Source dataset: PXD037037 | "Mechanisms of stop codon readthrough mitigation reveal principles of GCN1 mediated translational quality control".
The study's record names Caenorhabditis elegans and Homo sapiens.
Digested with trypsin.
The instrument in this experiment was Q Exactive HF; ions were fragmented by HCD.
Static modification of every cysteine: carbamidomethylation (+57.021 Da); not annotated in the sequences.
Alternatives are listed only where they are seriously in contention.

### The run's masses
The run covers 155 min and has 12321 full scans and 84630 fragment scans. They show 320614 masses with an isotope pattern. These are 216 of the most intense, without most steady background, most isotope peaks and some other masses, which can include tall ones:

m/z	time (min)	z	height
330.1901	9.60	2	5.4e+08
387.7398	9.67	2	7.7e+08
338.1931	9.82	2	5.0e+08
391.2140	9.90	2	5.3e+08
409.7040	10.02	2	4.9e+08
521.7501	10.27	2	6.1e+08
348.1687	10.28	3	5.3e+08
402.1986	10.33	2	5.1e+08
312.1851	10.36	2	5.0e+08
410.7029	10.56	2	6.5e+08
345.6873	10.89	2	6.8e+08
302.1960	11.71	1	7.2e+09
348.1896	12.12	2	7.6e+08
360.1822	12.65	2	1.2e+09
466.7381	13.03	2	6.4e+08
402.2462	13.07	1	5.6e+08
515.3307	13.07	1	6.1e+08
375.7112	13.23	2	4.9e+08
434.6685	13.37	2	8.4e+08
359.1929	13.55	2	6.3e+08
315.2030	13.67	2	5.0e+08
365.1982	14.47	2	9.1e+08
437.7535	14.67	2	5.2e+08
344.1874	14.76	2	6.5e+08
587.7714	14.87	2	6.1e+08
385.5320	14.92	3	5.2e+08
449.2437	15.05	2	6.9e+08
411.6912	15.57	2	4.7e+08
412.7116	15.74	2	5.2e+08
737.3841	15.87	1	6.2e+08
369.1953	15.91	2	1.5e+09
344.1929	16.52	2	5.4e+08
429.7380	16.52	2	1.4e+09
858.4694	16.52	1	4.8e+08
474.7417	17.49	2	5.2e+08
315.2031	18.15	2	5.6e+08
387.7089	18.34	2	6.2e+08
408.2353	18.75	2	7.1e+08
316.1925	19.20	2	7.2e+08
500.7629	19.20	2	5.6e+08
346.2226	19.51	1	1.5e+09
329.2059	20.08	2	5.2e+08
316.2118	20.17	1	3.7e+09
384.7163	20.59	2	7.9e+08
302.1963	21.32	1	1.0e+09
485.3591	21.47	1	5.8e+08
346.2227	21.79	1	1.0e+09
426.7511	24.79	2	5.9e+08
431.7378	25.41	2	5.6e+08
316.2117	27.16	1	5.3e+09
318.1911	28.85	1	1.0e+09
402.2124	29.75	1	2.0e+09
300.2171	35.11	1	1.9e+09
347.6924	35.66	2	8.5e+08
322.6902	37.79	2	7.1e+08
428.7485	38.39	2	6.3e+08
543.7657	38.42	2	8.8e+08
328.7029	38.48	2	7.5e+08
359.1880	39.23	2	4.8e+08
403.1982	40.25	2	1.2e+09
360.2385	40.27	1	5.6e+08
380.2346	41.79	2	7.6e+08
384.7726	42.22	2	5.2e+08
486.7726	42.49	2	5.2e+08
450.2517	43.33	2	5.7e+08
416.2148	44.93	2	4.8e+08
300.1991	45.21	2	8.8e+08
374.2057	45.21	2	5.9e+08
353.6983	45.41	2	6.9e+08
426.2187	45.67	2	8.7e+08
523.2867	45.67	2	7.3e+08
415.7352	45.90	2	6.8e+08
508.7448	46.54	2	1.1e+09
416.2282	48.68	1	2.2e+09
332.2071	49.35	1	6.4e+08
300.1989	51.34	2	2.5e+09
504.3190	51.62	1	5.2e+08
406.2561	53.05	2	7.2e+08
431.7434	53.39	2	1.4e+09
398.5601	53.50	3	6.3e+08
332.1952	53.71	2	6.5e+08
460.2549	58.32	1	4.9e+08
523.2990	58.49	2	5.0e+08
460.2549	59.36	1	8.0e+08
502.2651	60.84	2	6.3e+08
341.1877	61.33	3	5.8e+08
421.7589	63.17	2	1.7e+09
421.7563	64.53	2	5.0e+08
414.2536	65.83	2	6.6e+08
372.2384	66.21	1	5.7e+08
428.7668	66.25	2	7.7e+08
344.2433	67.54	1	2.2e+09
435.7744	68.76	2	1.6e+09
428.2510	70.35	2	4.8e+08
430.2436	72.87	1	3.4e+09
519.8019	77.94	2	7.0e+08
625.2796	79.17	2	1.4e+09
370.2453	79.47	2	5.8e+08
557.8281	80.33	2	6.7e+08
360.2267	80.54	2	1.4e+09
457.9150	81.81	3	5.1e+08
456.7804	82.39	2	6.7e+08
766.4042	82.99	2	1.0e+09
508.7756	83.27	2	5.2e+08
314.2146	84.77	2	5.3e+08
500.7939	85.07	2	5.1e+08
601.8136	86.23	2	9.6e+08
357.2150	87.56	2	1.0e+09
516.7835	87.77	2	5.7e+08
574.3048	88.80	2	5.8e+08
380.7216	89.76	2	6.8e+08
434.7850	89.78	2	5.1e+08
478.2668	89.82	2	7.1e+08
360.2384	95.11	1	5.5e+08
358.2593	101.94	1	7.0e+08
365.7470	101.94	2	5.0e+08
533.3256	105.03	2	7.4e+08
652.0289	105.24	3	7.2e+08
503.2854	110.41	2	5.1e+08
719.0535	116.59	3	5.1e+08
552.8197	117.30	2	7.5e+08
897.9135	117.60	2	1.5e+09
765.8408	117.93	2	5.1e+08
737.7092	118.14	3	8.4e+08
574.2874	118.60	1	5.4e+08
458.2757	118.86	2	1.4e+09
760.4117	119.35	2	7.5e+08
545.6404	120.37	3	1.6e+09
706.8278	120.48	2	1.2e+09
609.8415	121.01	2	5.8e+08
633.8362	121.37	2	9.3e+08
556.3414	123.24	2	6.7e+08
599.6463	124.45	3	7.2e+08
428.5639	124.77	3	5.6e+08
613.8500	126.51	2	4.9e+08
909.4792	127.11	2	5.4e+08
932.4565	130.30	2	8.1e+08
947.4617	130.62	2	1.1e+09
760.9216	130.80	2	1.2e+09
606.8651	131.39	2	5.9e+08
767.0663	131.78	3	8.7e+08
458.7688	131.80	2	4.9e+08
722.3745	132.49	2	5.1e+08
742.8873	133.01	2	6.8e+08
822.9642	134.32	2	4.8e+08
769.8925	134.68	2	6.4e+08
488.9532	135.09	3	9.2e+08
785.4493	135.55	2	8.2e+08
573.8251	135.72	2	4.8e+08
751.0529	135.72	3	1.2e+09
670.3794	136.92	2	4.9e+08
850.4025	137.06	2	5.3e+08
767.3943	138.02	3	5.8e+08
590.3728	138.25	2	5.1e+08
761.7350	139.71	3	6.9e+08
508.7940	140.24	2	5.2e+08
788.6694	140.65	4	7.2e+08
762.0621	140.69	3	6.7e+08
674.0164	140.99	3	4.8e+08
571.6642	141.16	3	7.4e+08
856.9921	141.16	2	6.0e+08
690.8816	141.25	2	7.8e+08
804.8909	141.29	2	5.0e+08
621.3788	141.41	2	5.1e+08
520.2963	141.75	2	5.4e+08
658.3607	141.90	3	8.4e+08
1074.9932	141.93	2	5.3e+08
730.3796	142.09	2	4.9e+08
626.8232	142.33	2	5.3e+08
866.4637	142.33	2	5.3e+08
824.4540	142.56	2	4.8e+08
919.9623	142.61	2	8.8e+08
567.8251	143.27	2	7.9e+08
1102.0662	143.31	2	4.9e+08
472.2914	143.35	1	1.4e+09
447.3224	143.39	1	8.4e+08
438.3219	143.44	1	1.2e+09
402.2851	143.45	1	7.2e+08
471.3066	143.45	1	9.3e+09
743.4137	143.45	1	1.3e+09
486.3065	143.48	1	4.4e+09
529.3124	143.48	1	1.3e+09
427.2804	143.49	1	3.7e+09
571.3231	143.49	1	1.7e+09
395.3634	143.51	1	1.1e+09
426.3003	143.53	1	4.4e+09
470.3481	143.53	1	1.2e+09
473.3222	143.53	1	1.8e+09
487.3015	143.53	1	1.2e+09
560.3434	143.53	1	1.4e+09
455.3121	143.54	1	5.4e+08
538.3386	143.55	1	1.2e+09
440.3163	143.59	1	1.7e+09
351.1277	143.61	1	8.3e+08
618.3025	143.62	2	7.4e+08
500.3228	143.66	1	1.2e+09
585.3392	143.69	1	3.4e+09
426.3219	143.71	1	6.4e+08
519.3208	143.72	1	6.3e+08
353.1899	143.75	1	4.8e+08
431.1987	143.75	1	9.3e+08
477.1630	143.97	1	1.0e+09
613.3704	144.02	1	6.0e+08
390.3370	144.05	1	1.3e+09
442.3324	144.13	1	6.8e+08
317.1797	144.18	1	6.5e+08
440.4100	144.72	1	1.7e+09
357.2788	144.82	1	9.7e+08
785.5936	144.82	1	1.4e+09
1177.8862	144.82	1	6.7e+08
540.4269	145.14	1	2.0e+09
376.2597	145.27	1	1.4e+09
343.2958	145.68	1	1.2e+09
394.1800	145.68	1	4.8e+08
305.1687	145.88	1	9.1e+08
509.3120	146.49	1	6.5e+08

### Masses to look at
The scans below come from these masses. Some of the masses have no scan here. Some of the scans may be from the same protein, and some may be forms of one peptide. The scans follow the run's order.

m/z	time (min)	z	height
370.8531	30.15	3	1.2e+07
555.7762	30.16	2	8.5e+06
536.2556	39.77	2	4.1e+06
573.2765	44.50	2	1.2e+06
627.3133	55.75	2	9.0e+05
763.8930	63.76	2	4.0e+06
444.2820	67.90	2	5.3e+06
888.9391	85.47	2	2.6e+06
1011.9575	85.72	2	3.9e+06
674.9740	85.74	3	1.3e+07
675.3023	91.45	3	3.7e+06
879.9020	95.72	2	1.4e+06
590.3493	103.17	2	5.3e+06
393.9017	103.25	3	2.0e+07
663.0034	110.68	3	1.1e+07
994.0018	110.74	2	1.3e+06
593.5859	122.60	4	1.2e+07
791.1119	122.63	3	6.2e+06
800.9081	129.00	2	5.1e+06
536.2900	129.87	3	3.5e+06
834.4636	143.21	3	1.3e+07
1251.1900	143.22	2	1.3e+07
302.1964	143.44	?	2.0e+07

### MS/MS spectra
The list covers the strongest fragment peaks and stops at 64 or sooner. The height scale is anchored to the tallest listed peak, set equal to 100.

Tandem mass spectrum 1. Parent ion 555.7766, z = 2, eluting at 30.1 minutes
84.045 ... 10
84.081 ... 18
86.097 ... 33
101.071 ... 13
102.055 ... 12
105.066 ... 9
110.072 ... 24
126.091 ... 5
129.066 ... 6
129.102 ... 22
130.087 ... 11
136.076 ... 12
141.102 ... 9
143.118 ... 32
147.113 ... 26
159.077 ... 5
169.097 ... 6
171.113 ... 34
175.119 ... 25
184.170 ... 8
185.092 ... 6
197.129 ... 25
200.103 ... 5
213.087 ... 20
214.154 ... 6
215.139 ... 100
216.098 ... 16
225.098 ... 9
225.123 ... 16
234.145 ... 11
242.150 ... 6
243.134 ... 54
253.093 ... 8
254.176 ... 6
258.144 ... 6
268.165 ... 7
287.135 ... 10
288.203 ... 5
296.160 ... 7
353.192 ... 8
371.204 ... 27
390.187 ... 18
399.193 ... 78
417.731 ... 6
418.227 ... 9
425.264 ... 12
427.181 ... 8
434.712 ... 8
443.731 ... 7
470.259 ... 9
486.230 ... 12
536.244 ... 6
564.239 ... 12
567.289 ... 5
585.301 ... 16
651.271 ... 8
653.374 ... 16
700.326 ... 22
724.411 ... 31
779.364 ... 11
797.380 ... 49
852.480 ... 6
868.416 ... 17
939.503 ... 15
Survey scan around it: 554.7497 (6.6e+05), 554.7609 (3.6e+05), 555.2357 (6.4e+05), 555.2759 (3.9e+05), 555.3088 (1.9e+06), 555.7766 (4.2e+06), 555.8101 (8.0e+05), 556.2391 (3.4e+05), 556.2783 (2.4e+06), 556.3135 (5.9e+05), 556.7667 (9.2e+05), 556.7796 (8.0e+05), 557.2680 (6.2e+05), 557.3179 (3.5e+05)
What each peak is: 84.045 imm. E-H2O, 84.081 imm. K-NH3, 86.097 imm. L/I, 102.055 a1, 110.072 imm. H, 129.102 y1-H2O, 130.087 y1-NH3, 141.102 internal AP-CO, 147.113 y1, 169.097 internal AP, 185.092 internal PD-CO, 213.087 internal PD, 215.139 a2, 225.098 internal HS, 225.123 b2-H2O, 234.145 y2, 243.134 b2, 253.093 internal DH, 296.160 b3-H2O, 353.192 y3-H2O, 371.204 y3, 390.187 y7-H2O^2+, 399.193 y7^2+, 427.181 internal PDVD, 434.712 y8^2+, 486.230 y4, 564.239 internal PDVDH, 567.289 y5-H2O, 585.301 y5, 651.271 internal PDVDHS, 700.326 y6, 779.364 y7-H2O, 797.380 y7, 868.416 y8
Match: ELAPDVDHSK
Probability correct: 99%
Close rivals: none

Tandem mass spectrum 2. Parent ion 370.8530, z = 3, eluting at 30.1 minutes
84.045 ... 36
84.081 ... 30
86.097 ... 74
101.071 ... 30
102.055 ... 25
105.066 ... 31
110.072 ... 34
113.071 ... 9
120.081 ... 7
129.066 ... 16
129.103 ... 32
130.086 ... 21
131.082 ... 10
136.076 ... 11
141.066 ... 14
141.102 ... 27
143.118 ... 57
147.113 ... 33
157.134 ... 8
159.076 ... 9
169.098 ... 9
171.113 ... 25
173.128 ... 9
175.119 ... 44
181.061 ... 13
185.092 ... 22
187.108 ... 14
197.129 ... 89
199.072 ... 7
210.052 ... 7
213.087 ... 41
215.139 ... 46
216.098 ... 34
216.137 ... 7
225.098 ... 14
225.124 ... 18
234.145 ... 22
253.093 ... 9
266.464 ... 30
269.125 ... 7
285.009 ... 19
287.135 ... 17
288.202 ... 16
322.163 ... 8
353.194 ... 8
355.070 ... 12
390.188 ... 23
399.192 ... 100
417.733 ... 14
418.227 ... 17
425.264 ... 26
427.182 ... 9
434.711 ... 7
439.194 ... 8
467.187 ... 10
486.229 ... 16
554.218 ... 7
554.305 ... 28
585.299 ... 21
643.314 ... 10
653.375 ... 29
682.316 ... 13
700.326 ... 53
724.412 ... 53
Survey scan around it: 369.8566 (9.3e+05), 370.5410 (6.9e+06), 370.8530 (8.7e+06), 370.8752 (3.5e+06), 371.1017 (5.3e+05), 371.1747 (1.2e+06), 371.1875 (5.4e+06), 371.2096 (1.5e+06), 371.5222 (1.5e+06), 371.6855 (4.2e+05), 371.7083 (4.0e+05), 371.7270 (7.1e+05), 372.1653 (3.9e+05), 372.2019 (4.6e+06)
The same neutral mass as scan 1, in a different charge state and at about the same time. Recurring here: that scan's y1, y2, y4, y5, y6, y7^2+ and y8^2+.
What each peak is: 84.045 imm. E-H2O, 84.081 imm. K-NH3, 86.097 imm. L/I, 102.055 a1, 110.072 imm. H, 129.103 y1-H2O, 130.086 y1-NH3, 147.113 y1, 215.139 a2, 216.137 y2-H2O, 225.124 b2-H2O, 234.145 y2, 266.464 y7^3+, 353.194 y3-H2O, 390.188 y7-H2O^2+, 399.192 y7^2+, 427.182 internal PDVD, 434.711 y8^2+, 439.194 internal VDHS, 467.187 internal DVDH, 486.229 y4, 585.299 y5, 682.316 y6-H2O, 700.326 y6
Match: ELAPDVDHSK
Probability correct: 99%
Close rivals: none

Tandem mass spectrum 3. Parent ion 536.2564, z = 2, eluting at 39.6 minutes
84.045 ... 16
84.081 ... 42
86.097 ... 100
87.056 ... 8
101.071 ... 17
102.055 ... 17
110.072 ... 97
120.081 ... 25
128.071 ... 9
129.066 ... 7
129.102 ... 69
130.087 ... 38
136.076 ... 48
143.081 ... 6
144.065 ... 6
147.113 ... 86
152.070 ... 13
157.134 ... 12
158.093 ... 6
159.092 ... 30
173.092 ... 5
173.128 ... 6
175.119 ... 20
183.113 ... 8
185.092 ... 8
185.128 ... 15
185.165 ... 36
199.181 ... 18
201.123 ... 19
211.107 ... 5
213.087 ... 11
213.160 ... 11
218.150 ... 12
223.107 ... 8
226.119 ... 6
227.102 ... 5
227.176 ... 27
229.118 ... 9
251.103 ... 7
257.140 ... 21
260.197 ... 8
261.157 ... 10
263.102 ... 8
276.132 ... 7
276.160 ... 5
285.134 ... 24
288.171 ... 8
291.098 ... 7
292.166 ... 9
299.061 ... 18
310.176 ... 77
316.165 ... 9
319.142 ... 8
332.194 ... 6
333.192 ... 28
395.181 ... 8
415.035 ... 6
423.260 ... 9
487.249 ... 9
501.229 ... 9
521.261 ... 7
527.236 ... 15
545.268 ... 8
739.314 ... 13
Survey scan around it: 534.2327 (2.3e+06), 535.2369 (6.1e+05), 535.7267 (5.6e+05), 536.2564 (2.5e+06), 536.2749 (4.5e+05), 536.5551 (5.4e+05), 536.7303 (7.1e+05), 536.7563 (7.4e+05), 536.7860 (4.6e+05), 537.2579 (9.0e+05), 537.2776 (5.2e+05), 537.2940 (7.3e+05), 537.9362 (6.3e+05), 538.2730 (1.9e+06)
What each peak is: 84.045 imm. Q-NH3, 84.081 imm. K-NH3, 87.056 imm. N, 101.071 imm. Q, 110.072 imm. H, 120.081 imm. F, 129.102 y1-H2O, 130.087 y1-NH3, 147.113 y1, 159.092 imm. W, 257.140 a2, 285.134 b2, 316.165 y2-NH3, 333.192 y2, 395.181 b3-H2O, 527.236 b4, 545.268 y4, 739.314 b6
Match: HFQNPDWK
Probability correct: 98%
Close rivals: none

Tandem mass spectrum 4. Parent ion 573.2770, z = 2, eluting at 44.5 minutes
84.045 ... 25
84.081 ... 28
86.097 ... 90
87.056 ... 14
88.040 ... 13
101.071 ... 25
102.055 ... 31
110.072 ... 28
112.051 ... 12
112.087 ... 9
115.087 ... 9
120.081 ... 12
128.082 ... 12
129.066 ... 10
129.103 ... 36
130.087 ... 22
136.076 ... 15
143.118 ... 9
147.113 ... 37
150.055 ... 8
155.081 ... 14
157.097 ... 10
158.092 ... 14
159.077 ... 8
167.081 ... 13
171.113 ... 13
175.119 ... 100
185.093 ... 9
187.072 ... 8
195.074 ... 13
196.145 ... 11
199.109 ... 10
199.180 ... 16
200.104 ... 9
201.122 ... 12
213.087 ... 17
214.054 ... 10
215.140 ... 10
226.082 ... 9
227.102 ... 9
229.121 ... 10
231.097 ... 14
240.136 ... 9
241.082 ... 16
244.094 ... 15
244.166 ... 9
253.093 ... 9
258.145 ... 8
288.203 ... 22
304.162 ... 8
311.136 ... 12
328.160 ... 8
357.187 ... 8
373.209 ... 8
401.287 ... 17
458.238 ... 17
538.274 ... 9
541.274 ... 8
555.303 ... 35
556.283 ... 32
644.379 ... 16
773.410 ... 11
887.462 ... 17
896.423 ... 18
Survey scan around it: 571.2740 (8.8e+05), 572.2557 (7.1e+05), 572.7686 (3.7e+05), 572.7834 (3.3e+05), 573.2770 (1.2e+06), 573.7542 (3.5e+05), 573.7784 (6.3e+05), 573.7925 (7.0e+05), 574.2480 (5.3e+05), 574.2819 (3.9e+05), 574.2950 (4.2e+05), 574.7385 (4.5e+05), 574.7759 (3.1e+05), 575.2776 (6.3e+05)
What each peak is: 84.045 imm. E-H2O, 86.097 imm. L/I, 87.056 imm. N, 102.055 a1, 112.087 imm. R-NH3, 158.092 y1-NH3, 175.119 y1, 231.097 a2, 241.082 b2-H2O, 288.203 y2, 401.287 y3, 644.379 y5, 773.410 y6, 887.462 y7
Match: EENENELIR
Probability correct: 99%
Close rivals: none

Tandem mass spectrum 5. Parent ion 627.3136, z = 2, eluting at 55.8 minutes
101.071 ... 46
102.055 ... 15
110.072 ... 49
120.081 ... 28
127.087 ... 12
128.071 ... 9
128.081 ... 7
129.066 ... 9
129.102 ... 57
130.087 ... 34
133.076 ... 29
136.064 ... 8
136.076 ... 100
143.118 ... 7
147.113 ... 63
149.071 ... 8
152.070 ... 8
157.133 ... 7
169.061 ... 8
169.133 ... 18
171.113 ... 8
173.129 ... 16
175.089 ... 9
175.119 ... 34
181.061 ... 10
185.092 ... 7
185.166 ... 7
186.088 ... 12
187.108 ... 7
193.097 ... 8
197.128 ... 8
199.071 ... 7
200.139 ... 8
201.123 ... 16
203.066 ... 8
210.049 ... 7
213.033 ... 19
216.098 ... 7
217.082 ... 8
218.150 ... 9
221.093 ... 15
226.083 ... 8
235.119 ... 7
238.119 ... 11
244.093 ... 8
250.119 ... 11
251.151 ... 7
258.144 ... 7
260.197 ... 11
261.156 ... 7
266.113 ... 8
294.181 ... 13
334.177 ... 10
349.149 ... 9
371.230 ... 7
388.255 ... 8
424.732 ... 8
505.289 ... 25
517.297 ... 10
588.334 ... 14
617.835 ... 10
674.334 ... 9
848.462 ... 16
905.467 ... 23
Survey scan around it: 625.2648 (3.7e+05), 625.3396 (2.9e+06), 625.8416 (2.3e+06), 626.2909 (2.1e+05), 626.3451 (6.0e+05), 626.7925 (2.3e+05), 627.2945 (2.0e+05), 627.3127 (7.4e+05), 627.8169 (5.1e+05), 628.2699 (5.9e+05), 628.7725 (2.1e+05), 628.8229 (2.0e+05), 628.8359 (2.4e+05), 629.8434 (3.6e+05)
What each peak is: 101.071 imm. Q, 102.055 imm. E, 129.102 y1-H2O, 130.087 y1-NH3, 136.076 imm. Y, 147.113 y1, 193.097 a2, 221.093 b2, 260.197 y2, 349.149 b3, 371.230 y3-NH3, 388.255 y3, 424.732 y7^2+, 517.297 y4, 588.334 y5, 848.462 y7, 905.467 y8
Match: YGQGPYAEQLK
Probability correct: 99%
Close rivals: none

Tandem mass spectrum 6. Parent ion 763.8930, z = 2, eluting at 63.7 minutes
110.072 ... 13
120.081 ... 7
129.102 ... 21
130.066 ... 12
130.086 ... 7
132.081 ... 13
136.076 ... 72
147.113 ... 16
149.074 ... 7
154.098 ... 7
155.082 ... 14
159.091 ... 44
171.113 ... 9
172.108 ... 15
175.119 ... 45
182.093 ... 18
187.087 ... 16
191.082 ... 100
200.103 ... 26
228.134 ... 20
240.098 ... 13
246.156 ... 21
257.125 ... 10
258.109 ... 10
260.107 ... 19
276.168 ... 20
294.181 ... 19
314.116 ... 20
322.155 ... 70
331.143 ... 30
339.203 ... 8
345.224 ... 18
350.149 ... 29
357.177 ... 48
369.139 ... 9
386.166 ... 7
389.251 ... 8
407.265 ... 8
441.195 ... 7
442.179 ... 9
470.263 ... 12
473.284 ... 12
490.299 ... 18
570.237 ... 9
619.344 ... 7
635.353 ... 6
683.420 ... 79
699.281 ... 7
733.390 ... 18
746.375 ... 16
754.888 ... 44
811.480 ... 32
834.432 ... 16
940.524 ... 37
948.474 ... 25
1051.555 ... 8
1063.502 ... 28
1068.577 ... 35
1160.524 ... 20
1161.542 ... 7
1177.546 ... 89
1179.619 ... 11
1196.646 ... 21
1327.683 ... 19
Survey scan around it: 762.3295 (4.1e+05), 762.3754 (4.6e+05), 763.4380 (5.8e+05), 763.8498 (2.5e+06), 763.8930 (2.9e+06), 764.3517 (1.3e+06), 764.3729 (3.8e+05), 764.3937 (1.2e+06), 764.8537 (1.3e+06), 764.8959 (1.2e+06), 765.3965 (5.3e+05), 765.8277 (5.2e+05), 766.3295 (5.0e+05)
What each peak is: 172.108 a2, 175.119 y1, 182.093 b2-H2O, 200.103 b2, 246.156 y2, 314.116 b3-NH3, 331.143 b3, 339.203 internal QPL, 345.224 y3, 386.166 internal QQE, 441.195 b4-H2O, 442.179 b4-NH3, 473.284 y4, 570.237 b5-NH3, 683.420 y6, 699.281 b6-NH3, 754.888 prec-H2O^2+, 811.480 y7, 940.524 y8, 1051.555 y9-NH3, 1068.577 y9, 1179.619 y10-NH3, 1196.646 y10, 1327.683 y11
Match: QAMQQEQPLQVAR
Probability correct: 99%
Close rivals: none
Probably mixed in: YWNDNTNETITR [z=2] - 276.168 y2, 350.149 b2, 389.251 y3, 490.299 y4, 619.344 y5, 733.390 y6, 834.432 y7, 948.474 y8, 1063.502 y9, 1177.546 y10

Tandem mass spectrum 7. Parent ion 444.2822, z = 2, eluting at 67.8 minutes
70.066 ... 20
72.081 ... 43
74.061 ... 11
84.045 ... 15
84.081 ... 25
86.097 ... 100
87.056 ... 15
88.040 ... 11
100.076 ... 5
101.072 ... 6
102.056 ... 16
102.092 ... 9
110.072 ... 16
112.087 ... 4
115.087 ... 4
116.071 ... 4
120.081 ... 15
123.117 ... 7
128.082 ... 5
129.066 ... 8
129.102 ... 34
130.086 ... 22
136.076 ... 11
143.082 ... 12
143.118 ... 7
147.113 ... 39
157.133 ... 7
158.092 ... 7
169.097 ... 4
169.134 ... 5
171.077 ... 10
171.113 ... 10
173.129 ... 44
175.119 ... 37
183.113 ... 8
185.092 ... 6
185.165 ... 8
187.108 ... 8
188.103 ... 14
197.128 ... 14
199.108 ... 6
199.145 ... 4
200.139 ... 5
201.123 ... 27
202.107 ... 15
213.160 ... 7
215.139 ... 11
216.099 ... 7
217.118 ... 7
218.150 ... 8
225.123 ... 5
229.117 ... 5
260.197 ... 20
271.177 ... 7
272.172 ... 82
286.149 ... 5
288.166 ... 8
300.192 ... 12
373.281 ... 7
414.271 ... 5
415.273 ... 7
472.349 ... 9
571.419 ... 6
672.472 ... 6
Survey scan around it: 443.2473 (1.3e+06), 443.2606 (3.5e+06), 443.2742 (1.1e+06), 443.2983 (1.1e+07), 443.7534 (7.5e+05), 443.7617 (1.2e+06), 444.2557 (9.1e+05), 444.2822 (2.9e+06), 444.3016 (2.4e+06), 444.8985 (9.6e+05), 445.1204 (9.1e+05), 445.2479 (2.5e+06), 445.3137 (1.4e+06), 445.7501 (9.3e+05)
What each peak is: 72.081 imm. V, 74.061 imm. T, 84.081 imm. K-NH3, 86.097 imm. L/I, 87.056 a1, 129.102 y1-H2O, 130.086 y1-NH3, 147.113 y1, 188.103 a2, 216.099 b2, 260.197 y2, 300.192 internal TVV, 373.281 y3, 472.349 y4, 571.419 y5, 672.472 y6
Match: NTTVVILK
Probability correct: 95%
Close rivals: none

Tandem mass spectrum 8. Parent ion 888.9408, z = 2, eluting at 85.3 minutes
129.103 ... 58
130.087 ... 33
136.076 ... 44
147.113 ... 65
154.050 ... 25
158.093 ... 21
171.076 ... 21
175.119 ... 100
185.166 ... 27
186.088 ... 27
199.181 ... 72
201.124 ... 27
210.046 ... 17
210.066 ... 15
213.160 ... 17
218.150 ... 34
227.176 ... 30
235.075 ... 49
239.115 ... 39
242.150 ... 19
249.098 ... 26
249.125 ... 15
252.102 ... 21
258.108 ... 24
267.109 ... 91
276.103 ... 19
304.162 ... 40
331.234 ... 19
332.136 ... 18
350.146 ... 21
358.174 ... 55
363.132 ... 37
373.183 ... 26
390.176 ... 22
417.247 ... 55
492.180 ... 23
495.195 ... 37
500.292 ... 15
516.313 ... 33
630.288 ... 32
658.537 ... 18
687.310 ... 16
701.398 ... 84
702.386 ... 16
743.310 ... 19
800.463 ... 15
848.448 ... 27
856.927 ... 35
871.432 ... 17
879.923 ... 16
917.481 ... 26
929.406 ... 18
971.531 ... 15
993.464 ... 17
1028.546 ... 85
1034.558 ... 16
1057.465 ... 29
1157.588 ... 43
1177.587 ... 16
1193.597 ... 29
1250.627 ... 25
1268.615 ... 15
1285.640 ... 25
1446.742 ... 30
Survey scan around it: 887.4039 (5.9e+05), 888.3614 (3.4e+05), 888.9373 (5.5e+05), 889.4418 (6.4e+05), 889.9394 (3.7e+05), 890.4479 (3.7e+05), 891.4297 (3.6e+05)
What each peak is: 129.103 y1-H2O, 130.087 y1-NH3, 147.113 y1, 201.124 y2-NH3, 218.150 y2, 239.115 a2, 249.098 b2-H2O, 267.109 b2, 331.234 y3, 350.146 b3-CH4SO, 390.176 internal QFN, 743.310 b6, 879.923 prec-H2O^2+, 929.406 b8, 993.464 b9-CH4SO, 1034.558 y9, 1057.465 b9, 1250.627 y11
Match: HEM[+15.9949]LSESVQFNQLAK
Probability correct: 90%
Close rivals: none

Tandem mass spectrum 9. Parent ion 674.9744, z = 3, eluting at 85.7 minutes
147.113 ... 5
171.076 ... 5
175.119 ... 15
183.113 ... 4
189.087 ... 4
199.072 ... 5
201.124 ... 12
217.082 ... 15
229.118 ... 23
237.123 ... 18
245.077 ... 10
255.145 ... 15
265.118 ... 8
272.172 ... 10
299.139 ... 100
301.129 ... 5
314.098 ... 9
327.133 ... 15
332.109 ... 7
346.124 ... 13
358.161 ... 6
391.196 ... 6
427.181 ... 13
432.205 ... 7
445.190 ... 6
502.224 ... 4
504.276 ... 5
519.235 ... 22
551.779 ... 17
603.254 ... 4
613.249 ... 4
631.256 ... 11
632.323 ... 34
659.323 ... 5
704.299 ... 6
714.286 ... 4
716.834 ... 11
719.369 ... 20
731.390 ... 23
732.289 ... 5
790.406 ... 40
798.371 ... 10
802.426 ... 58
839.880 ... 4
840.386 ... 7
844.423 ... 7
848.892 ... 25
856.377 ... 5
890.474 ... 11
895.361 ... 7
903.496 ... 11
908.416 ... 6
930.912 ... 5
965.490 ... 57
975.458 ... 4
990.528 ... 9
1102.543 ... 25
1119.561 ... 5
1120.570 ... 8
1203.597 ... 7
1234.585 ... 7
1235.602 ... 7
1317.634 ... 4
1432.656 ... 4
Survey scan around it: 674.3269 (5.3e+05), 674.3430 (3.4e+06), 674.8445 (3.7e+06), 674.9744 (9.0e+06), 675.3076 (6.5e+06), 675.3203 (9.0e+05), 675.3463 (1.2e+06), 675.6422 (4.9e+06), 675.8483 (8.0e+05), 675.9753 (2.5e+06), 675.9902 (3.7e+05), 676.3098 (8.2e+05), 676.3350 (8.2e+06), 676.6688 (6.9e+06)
What each peak is: 175.119 y1, 183.113 internal IS-H2O, 201.124 internal IS, 237.123 internal YT-CO, 255.145 y2-NH3, 265.118 internal YT, 272.172 y2, 299.139 a2, 301.129 internal HY, 327.133 b2, 432.205 y3, 519.235 y4, 551.779 y9^2+, 632.323 y5, 659.323 y11^2+, 716.834 y12^2+, 731.390 y6, 798.371 y13^2+, 802.426 y7, 839.880 y14-H2O^2+, 840.386 y14-NH3^2+, 848.892 y14^2+, 965.490 y8, 1102.543 y9, 1203.597 y10, 1317.634 y11, 1432.656 y12
Match: YYTYDNTHYAVISCPR
Probability correct: 99%
Close rivals: none

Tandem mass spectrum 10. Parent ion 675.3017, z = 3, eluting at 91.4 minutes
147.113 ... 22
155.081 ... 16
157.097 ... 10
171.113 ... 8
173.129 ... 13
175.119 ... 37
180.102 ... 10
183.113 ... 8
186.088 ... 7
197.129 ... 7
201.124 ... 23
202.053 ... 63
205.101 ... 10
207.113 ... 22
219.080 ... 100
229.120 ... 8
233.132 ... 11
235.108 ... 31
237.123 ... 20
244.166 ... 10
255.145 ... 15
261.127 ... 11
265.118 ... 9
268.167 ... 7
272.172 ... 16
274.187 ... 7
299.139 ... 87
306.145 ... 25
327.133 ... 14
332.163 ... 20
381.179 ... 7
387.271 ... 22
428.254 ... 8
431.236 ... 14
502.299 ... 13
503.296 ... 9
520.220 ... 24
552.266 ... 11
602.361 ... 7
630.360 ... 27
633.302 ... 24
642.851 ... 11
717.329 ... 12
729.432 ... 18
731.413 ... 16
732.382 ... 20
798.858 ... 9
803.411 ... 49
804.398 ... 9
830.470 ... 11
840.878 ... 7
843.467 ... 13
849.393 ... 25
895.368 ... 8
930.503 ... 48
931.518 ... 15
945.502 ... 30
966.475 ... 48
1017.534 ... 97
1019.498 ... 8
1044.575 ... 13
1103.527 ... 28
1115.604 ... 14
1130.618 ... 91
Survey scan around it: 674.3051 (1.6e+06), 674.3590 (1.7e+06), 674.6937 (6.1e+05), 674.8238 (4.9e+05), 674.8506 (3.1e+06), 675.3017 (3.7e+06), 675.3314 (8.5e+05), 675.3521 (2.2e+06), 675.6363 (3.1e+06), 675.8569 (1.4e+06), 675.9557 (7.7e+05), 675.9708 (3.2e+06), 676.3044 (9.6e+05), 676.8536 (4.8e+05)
What each peak is: none
Match: unassigned

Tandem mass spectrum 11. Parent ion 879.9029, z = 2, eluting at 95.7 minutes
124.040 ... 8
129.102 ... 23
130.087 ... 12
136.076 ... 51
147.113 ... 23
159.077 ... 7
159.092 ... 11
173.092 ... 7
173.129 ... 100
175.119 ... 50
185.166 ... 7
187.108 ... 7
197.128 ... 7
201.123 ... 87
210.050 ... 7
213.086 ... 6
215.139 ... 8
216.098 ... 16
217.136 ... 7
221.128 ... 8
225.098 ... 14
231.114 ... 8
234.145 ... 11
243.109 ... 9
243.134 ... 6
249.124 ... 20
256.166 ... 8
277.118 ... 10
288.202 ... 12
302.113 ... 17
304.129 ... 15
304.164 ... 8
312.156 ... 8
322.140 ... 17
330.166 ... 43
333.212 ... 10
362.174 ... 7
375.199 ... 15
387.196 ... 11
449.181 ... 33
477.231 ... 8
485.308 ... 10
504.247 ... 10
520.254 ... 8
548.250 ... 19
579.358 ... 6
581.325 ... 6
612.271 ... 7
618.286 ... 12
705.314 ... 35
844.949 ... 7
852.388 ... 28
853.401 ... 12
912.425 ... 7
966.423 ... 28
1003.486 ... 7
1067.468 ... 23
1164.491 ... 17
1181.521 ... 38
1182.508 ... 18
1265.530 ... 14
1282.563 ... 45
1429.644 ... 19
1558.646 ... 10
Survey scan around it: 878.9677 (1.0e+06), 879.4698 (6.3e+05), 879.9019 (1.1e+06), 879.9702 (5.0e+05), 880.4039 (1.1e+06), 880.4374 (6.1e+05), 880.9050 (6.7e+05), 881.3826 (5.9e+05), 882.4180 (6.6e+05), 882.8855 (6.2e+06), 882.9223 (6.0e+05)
What each peak is: 173.129 a2, 175.119 y1, 201.123 b2, 215.139 internal LE-CO, 216.098 internal TN, 221.128 internal FT-CO, 231.114 internal FT-H2O, 243.134 internal LE, 249.124 internal FT, 277.118 internal EF, 304.164 y2, 312.156 b3-H2O, 330.166 b3, 375.199 y3, 477.231 b4, 504.247 y4, 618.286 y5, 705.314 y6, 852.388 y7, 966.423 y8, 1067.468 y9, 1164.491 y10-NH3, 1181.521 y10, 1265.530 y11-NH3, 1282.563 y11, 1429.644 y12
Match: SLEFTNTNFSNEAER
Probability correct: 99%
Close rivals: none

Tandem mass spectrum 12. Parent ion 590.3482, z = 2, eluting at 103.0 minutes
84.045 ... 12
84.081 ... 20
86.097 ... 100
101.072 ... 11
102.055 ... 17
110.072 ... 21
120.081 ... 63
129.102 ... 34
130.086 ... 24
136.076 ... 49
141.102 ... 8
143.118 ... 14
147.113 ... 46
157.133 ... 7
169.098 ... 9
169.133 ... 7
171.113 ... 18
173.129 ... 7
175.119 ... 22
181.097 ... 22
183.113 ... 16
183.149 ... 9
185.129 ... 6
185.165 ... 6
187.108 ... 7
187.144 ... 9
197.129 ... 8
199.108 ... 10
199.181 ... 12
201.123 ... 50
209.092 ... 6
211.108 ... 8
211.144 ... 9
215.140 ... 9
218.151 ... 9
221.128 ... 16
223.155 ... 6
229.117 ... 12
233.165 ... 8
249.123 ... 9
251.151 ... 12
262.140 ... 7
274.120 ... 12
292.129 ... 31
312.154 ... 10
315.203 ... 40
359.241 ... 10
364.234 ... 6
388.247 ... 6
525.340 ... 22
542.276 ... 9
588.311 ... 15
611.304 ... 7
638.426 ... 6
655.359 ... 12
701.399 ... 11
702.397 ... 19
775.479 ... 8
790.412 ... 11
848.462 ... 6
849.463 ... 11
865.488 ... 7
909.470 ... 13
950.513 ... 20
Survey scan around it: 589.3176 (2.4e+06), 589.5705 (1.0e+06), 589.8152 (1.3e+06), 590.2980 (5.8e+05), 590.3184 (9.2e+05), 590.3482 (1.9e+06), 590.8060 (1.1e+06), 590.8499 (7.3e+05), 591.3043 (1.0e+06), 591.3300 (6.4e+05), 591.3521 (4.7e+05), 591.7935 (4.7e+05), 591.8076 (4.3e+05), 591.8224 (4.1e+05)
What each peak is: 84.045 imm. Q-NH3, 84.081 imm. K-NH3, 86.097 imm. L/I, 101.072 imm. Q, 110.072 imm. H, 129.102 y1-H2O, 130.086 y1-NH3, 136.076 imm. Y, 141.102 internal PA-CO, 147.113 y1, 169.098 internal PA, 183.149 internal LP-CO, 201.123 y2-NH3, 211.144 internal LP, 218.151 y2, 223.155 internal IH-CO, 251.151 internal IH, 274.120 b2-H2O, 292.129 b2, 315.203 y3, 364.234 internal IHL, 388.247 y7^2+, 525.340 y5, 542.276 b4, 638.426 y6, 655.359 b5, 775.479 y7, 848.462 b7-NH3, 865.488 b7
Match: YQIHLPLPAK
Probability correct: 99%
Close rivals: none

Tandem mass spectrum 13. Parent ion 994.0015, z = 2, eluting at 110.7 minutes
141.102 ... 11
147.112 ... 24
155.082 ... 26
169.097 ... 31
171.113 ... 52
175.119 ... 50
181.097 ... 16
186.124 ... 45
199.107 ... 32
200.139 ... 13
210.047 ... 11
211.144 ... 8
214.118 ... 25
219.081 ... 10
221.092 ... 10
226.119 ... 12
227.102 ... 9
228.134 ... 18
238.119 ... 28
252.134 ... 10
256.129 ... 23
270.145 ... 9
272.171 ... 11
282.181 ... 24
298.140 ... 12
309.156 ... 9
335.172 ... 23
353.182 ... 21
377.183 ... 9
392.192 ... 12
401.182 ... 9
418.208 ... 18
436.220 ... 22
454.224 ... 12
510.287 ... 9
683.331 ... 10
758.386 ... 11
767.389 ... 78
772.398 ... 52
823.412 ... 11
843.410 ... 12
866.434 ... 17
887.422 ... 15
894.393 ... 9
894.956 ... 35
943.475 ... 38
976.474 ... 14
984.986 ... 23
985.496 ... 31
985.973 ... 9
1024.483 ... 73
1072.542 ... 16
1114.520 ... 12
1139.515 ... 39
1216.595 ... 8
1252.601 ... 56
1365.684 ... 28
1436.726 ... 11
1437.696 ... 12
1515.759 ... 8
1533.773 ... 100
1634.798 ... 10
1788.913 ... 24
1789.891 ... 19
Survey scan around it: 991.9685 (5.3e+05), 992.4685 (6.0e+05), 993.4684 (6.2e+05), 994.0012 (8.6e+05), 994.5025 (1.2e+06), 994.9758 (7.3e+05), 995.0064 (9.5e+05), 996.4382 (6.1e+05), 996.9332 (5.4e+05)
What each peak is: 141.102 internal PA-CO, 155.082 internal PG, 169.097 internal PA, 171.113 a2, 175.119 y1, 181.097 b2-H2O, 199.107 b2, 228.134 a3, 238.119 b3-H2O, 252.134 internal PGP, 256.129 b3, 270.145 internal TPA, 282.181 internal PAI, 335.172 b4-H2O, 353.182 b4, 436.220 b5-H2O, 454.224 b5, 683.331 y11^2+, 758.386 y13-H2O^2+, 767.389 y13^2+, 772.398 y6, 866.434 y15^2+, 887.422 y7, 894.956 y16^2+, 943.475 y17^2+, 984.986 prec-H2O^2+, 985.496 prec-NH3^2+, 1024.483 y8, 1139.515 y9, 1252.601 y10, 1365.684 y11, 1436.726 y12, 1515.759 y13-H2O, 1533.773 y13, 1634.798 y14, 1788.913 y16
Match: TPGPTPAIIDHDSTFYVR
Probability correct: 99%
Close rivals: none

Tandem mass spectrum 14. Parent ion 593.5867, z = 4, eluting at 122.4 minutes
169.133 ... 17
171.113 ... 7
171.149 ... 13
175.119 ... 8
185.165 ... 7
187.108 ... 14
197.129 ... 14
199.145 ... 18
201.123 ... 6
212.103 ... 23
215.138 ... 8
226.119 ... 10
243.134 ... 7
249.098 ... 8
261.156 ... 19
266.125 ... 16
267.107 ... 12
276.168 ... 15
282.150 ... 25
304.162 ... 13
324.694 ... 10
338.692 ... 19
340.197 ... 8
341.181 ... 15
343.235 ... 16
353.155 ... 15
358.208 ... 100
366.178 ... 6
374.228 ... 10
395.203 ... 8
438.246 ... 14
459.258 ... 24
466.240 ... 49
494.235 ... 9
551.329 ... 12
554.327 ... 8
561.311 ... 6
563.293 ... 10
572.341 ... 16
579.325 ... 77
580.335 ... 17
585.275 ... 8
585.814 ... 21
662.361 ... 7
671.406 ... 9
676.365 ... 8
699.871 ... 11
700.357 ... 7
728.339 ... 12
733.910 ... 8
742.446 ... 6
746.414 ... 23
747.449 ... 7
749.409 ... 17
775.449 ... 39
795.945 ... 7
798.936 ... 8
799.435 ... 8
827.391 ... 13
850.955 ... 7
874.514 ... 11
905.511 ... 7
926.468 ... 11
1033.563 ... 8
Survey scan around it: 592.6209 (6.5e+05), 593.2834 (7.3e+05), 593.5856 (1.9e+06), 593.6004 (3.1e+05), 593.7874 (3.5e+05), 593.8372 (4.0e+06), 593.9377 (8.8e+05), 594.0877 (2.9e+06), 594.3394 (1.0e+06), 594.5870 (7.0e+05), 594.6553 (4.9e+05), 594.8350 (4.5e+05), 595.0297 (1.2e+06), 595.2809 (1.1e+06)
What each peak is: 169.133 internal PV-CO, 171.113 internal AV, 171.149 internal VV-CO, 197.129 internal PV, 199.145 internal VV, 201.123 b2, 212.103 internal PN, 215.138 internal LT, 249.098 internal EH-H2O, 261.156 y2, 266.125 internal HQ, 267.107 internal EH, 338.692 b7^2+, 340.197 y3-H2O, 341.181 y3-NH3, 353.155 internal SGHA, 358.208 y3, 366.178 internal VEH, 395.203 b4, 438.246 a5, 459.258 y4, 466.240 b5, 494.235 internal VEHQ, 551.329 a6, 554.327 y5-H2O, 561.311 b6-H2O, 572.341 y5, 579.325 b6, 585.814 y10^2+, 671.406 y6, 699.871 y12^2+, 733.910 b14^2+, 742.446 y7, 747.449 a8, 749.409 y13^2+, 775.449 b8, 798.936 y14^2+, 799.435 y14^2+ isotope, 850.955 b16^2+, 874.514 b9, 905.511 y8, 1033.563 y9
Match: LSGHALPVVVVEHQYAVLTPNK
Probability correct: 99%
Close rivals: none

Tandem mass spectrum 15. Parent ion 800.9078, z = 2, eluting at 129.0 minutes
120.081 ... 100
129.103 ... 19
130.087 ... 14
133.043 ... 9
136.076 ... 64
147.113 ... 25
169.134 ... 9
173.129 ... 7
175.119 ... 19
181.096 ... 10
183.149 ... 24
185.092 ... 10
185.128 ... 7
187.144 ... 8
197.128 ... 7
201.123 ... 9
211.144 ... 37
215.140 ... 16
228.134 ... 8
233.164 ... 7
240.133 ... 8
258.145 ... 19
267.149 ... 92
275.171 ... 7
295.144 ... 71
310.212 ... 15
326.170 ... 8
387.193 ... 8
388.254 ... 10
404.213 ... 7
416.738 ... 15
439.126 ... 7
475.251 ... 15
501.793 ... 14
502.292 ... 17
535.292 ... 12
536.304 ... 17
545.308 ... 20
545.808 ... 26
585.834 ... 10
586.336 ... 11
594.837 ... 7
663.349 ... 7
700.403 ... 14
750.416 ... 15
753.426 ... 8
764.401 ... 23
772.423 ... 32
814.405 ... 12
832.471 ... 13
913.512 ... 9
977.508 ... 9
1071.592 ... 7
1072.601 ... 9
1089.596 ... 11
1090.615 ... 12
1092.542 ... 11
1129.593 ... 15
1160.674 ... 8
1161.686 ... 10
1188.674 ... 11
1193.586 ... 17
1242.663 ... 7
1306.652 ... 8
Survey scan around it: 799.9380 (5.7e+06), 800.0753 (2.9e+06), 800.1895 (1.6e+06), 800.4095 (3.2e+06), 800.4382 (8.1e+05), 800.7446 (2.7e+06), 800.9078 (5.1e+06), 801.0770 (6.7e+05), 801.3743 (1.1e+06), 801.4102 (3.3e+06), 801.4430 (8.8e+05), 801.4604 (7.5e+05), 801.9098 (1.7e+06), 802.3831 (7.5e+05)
What each peak is: 120.081 imm. F, 129.103 y1-H2O, 130.087 y1-NH3, 147.113 y1, 258.145 y2-NH3, 267.149 a2, 275.171 y2, 295.144 b2, 388.254 y3, 535.292 y4, 663.349 y5, 700.403 y6-CH4SO, 764.401 y6, 913.512 y8-CH4SO, 977.508 y8, 1092.542 y9, 1193.586 y10, 1242.663 y11-CH4SO, 1306.652 y11
Match: FFLTDNVTQM[+15.9949]LQK
Probability correct: 99%
Close rivals: none

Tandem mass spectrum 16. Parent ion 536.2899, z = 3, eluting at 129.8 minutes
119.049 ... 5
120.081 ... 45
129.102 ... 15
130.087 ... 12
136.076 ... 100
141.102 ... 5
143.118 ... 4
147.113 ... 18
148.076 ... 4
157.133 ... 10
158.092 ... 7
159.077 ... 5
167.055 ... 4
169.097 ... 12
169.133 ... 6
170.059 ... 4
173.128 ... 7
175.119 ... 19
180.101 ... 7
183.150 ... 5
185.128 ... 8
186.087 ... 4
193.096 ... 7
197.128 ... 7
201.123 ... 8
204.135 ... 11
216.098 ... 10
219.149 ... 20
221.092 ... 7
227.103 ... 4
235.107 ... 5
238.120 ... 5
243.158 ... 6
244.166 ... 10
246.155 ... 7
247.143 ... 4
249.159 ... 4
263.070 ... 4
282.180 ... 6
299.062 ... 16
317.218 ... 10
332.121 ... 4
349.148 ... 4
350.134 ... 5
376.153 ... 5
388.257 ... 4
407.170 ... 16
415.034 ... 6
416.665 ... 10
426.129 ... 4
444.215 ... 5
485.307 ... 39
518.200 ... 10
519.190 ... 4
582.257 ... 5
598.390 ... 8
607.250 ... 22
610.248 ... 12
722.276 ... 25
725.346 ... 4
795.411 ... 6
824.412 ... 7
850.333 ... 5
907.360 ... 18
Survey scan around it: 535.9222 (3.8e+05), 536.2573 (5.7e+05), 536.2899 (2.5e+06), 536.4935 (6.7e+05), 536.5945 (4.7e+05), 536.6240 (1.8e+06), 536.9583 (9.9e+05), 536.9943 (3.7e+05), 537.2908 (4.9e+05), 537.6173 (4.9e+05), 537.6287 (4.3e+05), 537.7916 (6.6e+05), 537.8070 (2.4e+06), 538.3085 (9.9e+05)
What each peak is: 129.102 y1-H2O, 130.087 y1-NH3, 136.076 imm. Y, 147.113 y1, 197.128 b2-CH4SO, 204.135 y2, 243.158 y5^2+, 282.180 internal IPA, 317.218 y3, 350.134 internal DYA, 376.153 b3, 388.257 y4, 485.307 y5, 582.257 a5, 598.390 y6, 610.248 b5
Match: LM[+15.9949]DYAIASQIPALGK
Probability correct: 99%
Close rivals: none

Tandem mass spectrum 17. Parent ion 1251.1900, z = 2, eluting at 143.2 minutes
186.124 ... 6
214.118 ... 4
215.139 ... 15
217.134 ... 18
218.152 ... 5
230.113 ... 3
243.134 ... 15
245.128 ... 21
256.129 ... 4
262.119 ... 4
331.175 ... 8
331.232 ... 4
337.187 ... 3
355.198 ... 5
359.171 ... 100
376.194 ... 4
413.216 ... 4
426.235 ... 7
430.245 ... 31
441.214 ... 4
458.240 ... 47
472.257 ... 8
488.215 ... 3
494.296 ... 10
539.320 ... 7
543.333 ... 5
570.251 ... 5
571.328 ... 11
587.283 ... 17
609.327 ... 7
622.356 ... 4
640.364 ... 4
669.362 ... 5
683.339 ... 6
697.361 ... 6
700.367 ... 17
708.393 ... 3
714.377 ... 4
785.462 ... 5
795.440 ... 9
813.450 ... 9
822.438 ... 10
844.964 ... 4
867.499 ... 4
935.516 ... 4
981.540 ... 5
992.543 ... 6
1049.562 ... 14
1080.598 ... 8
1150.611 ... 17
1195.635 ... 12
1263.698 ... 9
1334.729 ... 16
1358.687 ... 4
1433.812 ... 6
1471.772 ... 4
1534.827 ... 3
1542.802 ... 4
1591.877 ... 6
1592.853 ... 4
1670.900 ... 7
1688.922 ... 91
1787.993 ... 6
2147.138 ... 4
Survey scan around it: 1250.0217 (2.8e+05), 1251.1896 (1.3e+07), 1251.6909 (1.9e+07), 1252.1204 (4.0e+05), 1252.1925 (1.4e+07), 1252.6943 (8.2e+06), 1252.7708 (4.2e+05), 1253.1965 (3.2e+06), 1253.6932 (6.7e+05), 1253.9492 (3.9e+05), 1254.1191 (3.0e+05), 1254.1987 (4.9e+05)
What each peak is: 186.124 internal NV-CO, 214.118 internal NV, 215.139 a2, 217.134 internal PF-CO, 218.152 y2, 243.134 b2, 245.128 internal PF, 256.129 internal PGT, 262.119 internal FN, 331.232 y3, 355.198 internal VPGT, 359.171 internal PFN, 426.235 internal PGTVA, 458.240 internal PFNV, 472.257 internal LPFN, 494.296 y4, 539.320 internal PGTVAL, 609.327 y5, 697.361 b6-NH3, 708.393 y6, 714.377 b6, 795.440 b7-H2O, 813.450 b7, 822.438 y7, 844.964 y17^2+, 935.516 y8, 992.543 y9, 1049.562 y10, 1150.611 y11, 1263.698 y12, 1334.729 y13, 1433.812 y14, 1534.827 y15, 1591.877 y16, 1670.900 y17-H2O, 1688.922 y17, 1787.993 y18
Match: EILPFNVPGTVALTGGINVDYLAK
Probability correct: 99%
Close rivals: none

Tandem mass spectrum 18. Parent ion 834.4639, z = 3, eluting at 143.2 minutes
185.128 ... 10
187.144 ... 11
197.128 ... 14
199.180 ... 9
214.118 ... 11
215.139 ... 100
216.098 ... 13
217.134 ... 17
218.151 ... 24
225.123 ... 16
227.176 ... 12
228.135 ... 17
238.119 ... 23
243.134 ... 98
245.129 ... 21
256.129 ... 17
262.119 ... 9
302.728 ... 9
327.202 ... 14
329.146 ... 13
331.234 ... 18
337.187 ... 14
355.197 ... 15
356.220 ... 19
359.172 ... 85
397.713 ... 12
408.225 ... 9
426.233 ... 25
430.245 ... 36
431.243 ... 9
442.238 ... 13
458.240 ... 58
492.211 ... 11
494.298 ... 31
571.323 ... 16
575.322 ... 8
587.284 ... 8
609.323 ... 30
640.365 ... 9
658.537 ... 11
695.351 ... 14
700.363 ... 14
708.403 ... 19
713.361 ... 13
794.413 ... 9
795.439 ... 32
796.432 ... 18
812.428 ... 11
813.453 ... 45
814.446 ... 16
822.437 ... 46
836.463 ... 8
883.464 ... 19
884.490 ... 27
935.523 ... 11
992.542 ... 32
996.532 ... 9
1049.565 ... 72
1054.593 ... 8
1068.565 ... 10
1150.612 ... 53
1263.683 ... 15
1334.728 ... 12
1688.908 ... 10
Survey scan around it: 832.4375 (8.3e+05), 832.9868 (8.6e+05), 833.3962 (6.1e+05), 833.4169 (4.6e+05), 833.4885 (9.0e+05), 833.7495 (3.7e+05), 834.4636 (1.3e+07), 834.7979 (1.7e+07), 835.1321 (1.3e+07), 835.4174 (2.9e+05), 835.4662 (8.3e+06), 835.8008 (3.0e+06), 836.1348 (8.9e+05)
Same neutral mass as scan 17, in a different charge state and at about the same time. The peaks in common include that scan's y7, y8, y9, y10, y11, y12, y13 and y17.
What each peak is: 185.128 internal AL, 197.128 internal VP, 199.180 internal IL-CO, 214.118 internal NV, 215.139 a2, 216.098 internal TGG, 217.134 internal PF-CO, 218.151 y2, 225.123 b2-H2O, 227.176 internal IL, 228.135 internal IN, 238.119 internal PGT-H2O, 243.134 b2, 245.129 internal PF, 256.129 internal PGT, 262.119 internal FN, 327.202 internal INV, 329.146 internal NVD, 331.234 y3, 355.197 internal VPGT, 356.220 b3, 359.172 internal PFN, 426.233 internal PGTVA, 458.240 internal PFNV, 492.211 internal NVDY, 494.298 y4, 609.323 y5, 708.403 y6, 795.439 b7-H2O, 796.432 y16^2+, 813.453 b7, 822.437 y7, 836.463 y17-NH3^2+, 935.523 y8, 992.542 y9, 1049.565 y10, 1068.565 b10, 1150.612 y11, 1263.683 y12, 1334.728 y13, 1688.908 y17
Match: EILPFNVPGTVALTGGINVDYLAK
Probability correct: 99%
Close rivals: none

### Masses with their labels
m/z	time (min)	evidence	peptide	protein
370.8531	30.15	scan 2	ELAPDVDHSK	Dimethylglycine dehydrogenase, mitochondrial (A0A486WWC6)
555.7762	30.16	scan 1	ELAPDVDHSK	Dimethylglycine dehydrogenase, mitochondrial (A0A486WWC6)
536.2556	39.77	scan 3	HFQNPDWK	imb-1
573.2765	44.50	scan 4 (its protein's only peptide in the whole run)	EENENELIR	C06H2.2 (rests on one peptide)
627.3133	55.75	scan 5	YGQGPYAEQLK	rpt-1
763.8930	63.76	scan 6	QAMQQEQPLQVAR	rpt-1
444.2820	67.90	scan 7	NTTVVILK	imb-1
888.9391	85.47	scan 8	HEM[+15.9949]LSESVQFNQLAK	syx-5
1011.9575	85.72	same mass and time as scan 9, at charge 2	YYTYDNTHYAVISCPR	y62h9a.3
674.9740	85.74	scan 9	YYTYDNTHYAVISCPR	y62h9a.3
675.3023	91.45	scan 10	unlabelled	-
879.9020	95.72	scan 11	SLEFTNTNFSNEAER	imb-1
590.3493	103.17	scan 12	YQIHLPLPAK	rpt-1
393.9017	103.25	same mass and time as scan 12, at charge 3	YQIHLPLPAK	rpt-1
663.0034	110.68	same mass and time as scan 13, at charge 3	TPGPTPAIIDHDSTFYVR	Dimethylglycine dehydrogenase, mitochondrial (A0A486WWC6)
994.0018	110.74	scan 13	TPGPTPAIIDHDSTFYVR	Dimethylglycine dehydrogenase, mitochondrial (A0A486WWC6)
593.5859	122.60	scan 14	LSGHALPVVVVEHQYAVLTPNK	Dimethylglycine dehydrogenase, mitochondrial (A0A486WWC6)
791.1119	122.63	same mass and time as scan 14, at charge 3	LSGHALPVVVVEHQYAVLTPNK	Dimethylglycine dehydrogenase, mitochondrial (A0A486WWC6)
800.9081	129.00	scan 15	FFLTDNVTQM[+15.9949]LQK	imb-1
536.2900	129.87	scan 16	LM[+15.9949]DYAIASQIPALGK	Dimethylglycine dehydrogenase, mitochondrial (A0A486WWC6)
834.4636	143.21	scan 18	EILPFNVPGTVALTGGINVDYLAK	y62h9a.3
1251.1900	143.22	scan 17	EILPFNVPGTVALTGGINVDYLAK	y62h9a.3
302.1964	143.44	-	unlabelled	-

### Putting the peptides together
- Scans 1, 2, 13, 14 and 16: 4 peptides of Dimethylglycine dehydrogenase, mitochondrial (CELE_Y37E3.17, A0A486WWC6). These scans cover residues 162-171, 251-290 and 525-539 of its 840 residues.
- Scans 3, 7, 11 and 15: 4 peptides of Importin N-terminal domain-containing protein (imb-1, Q9BIB8). These scans cover residues 207-221, 380-387, 557-564 and 849-861 of its 896 residues.
- Scans 5, 6 and 12: 3 peptides of 26S proteasome regulatory subunit 7 (rpt-1, Q18787). These scans cover residues 38-48, 87-99 and 149-158 of its 435 residues.
- Scans 9, 17 and 18: 2 peptides of Candidate secreted effector protein (y62h9a.3, Q9XWT5). These scans cover residues 123-138 and 155-178 of its 214 residues.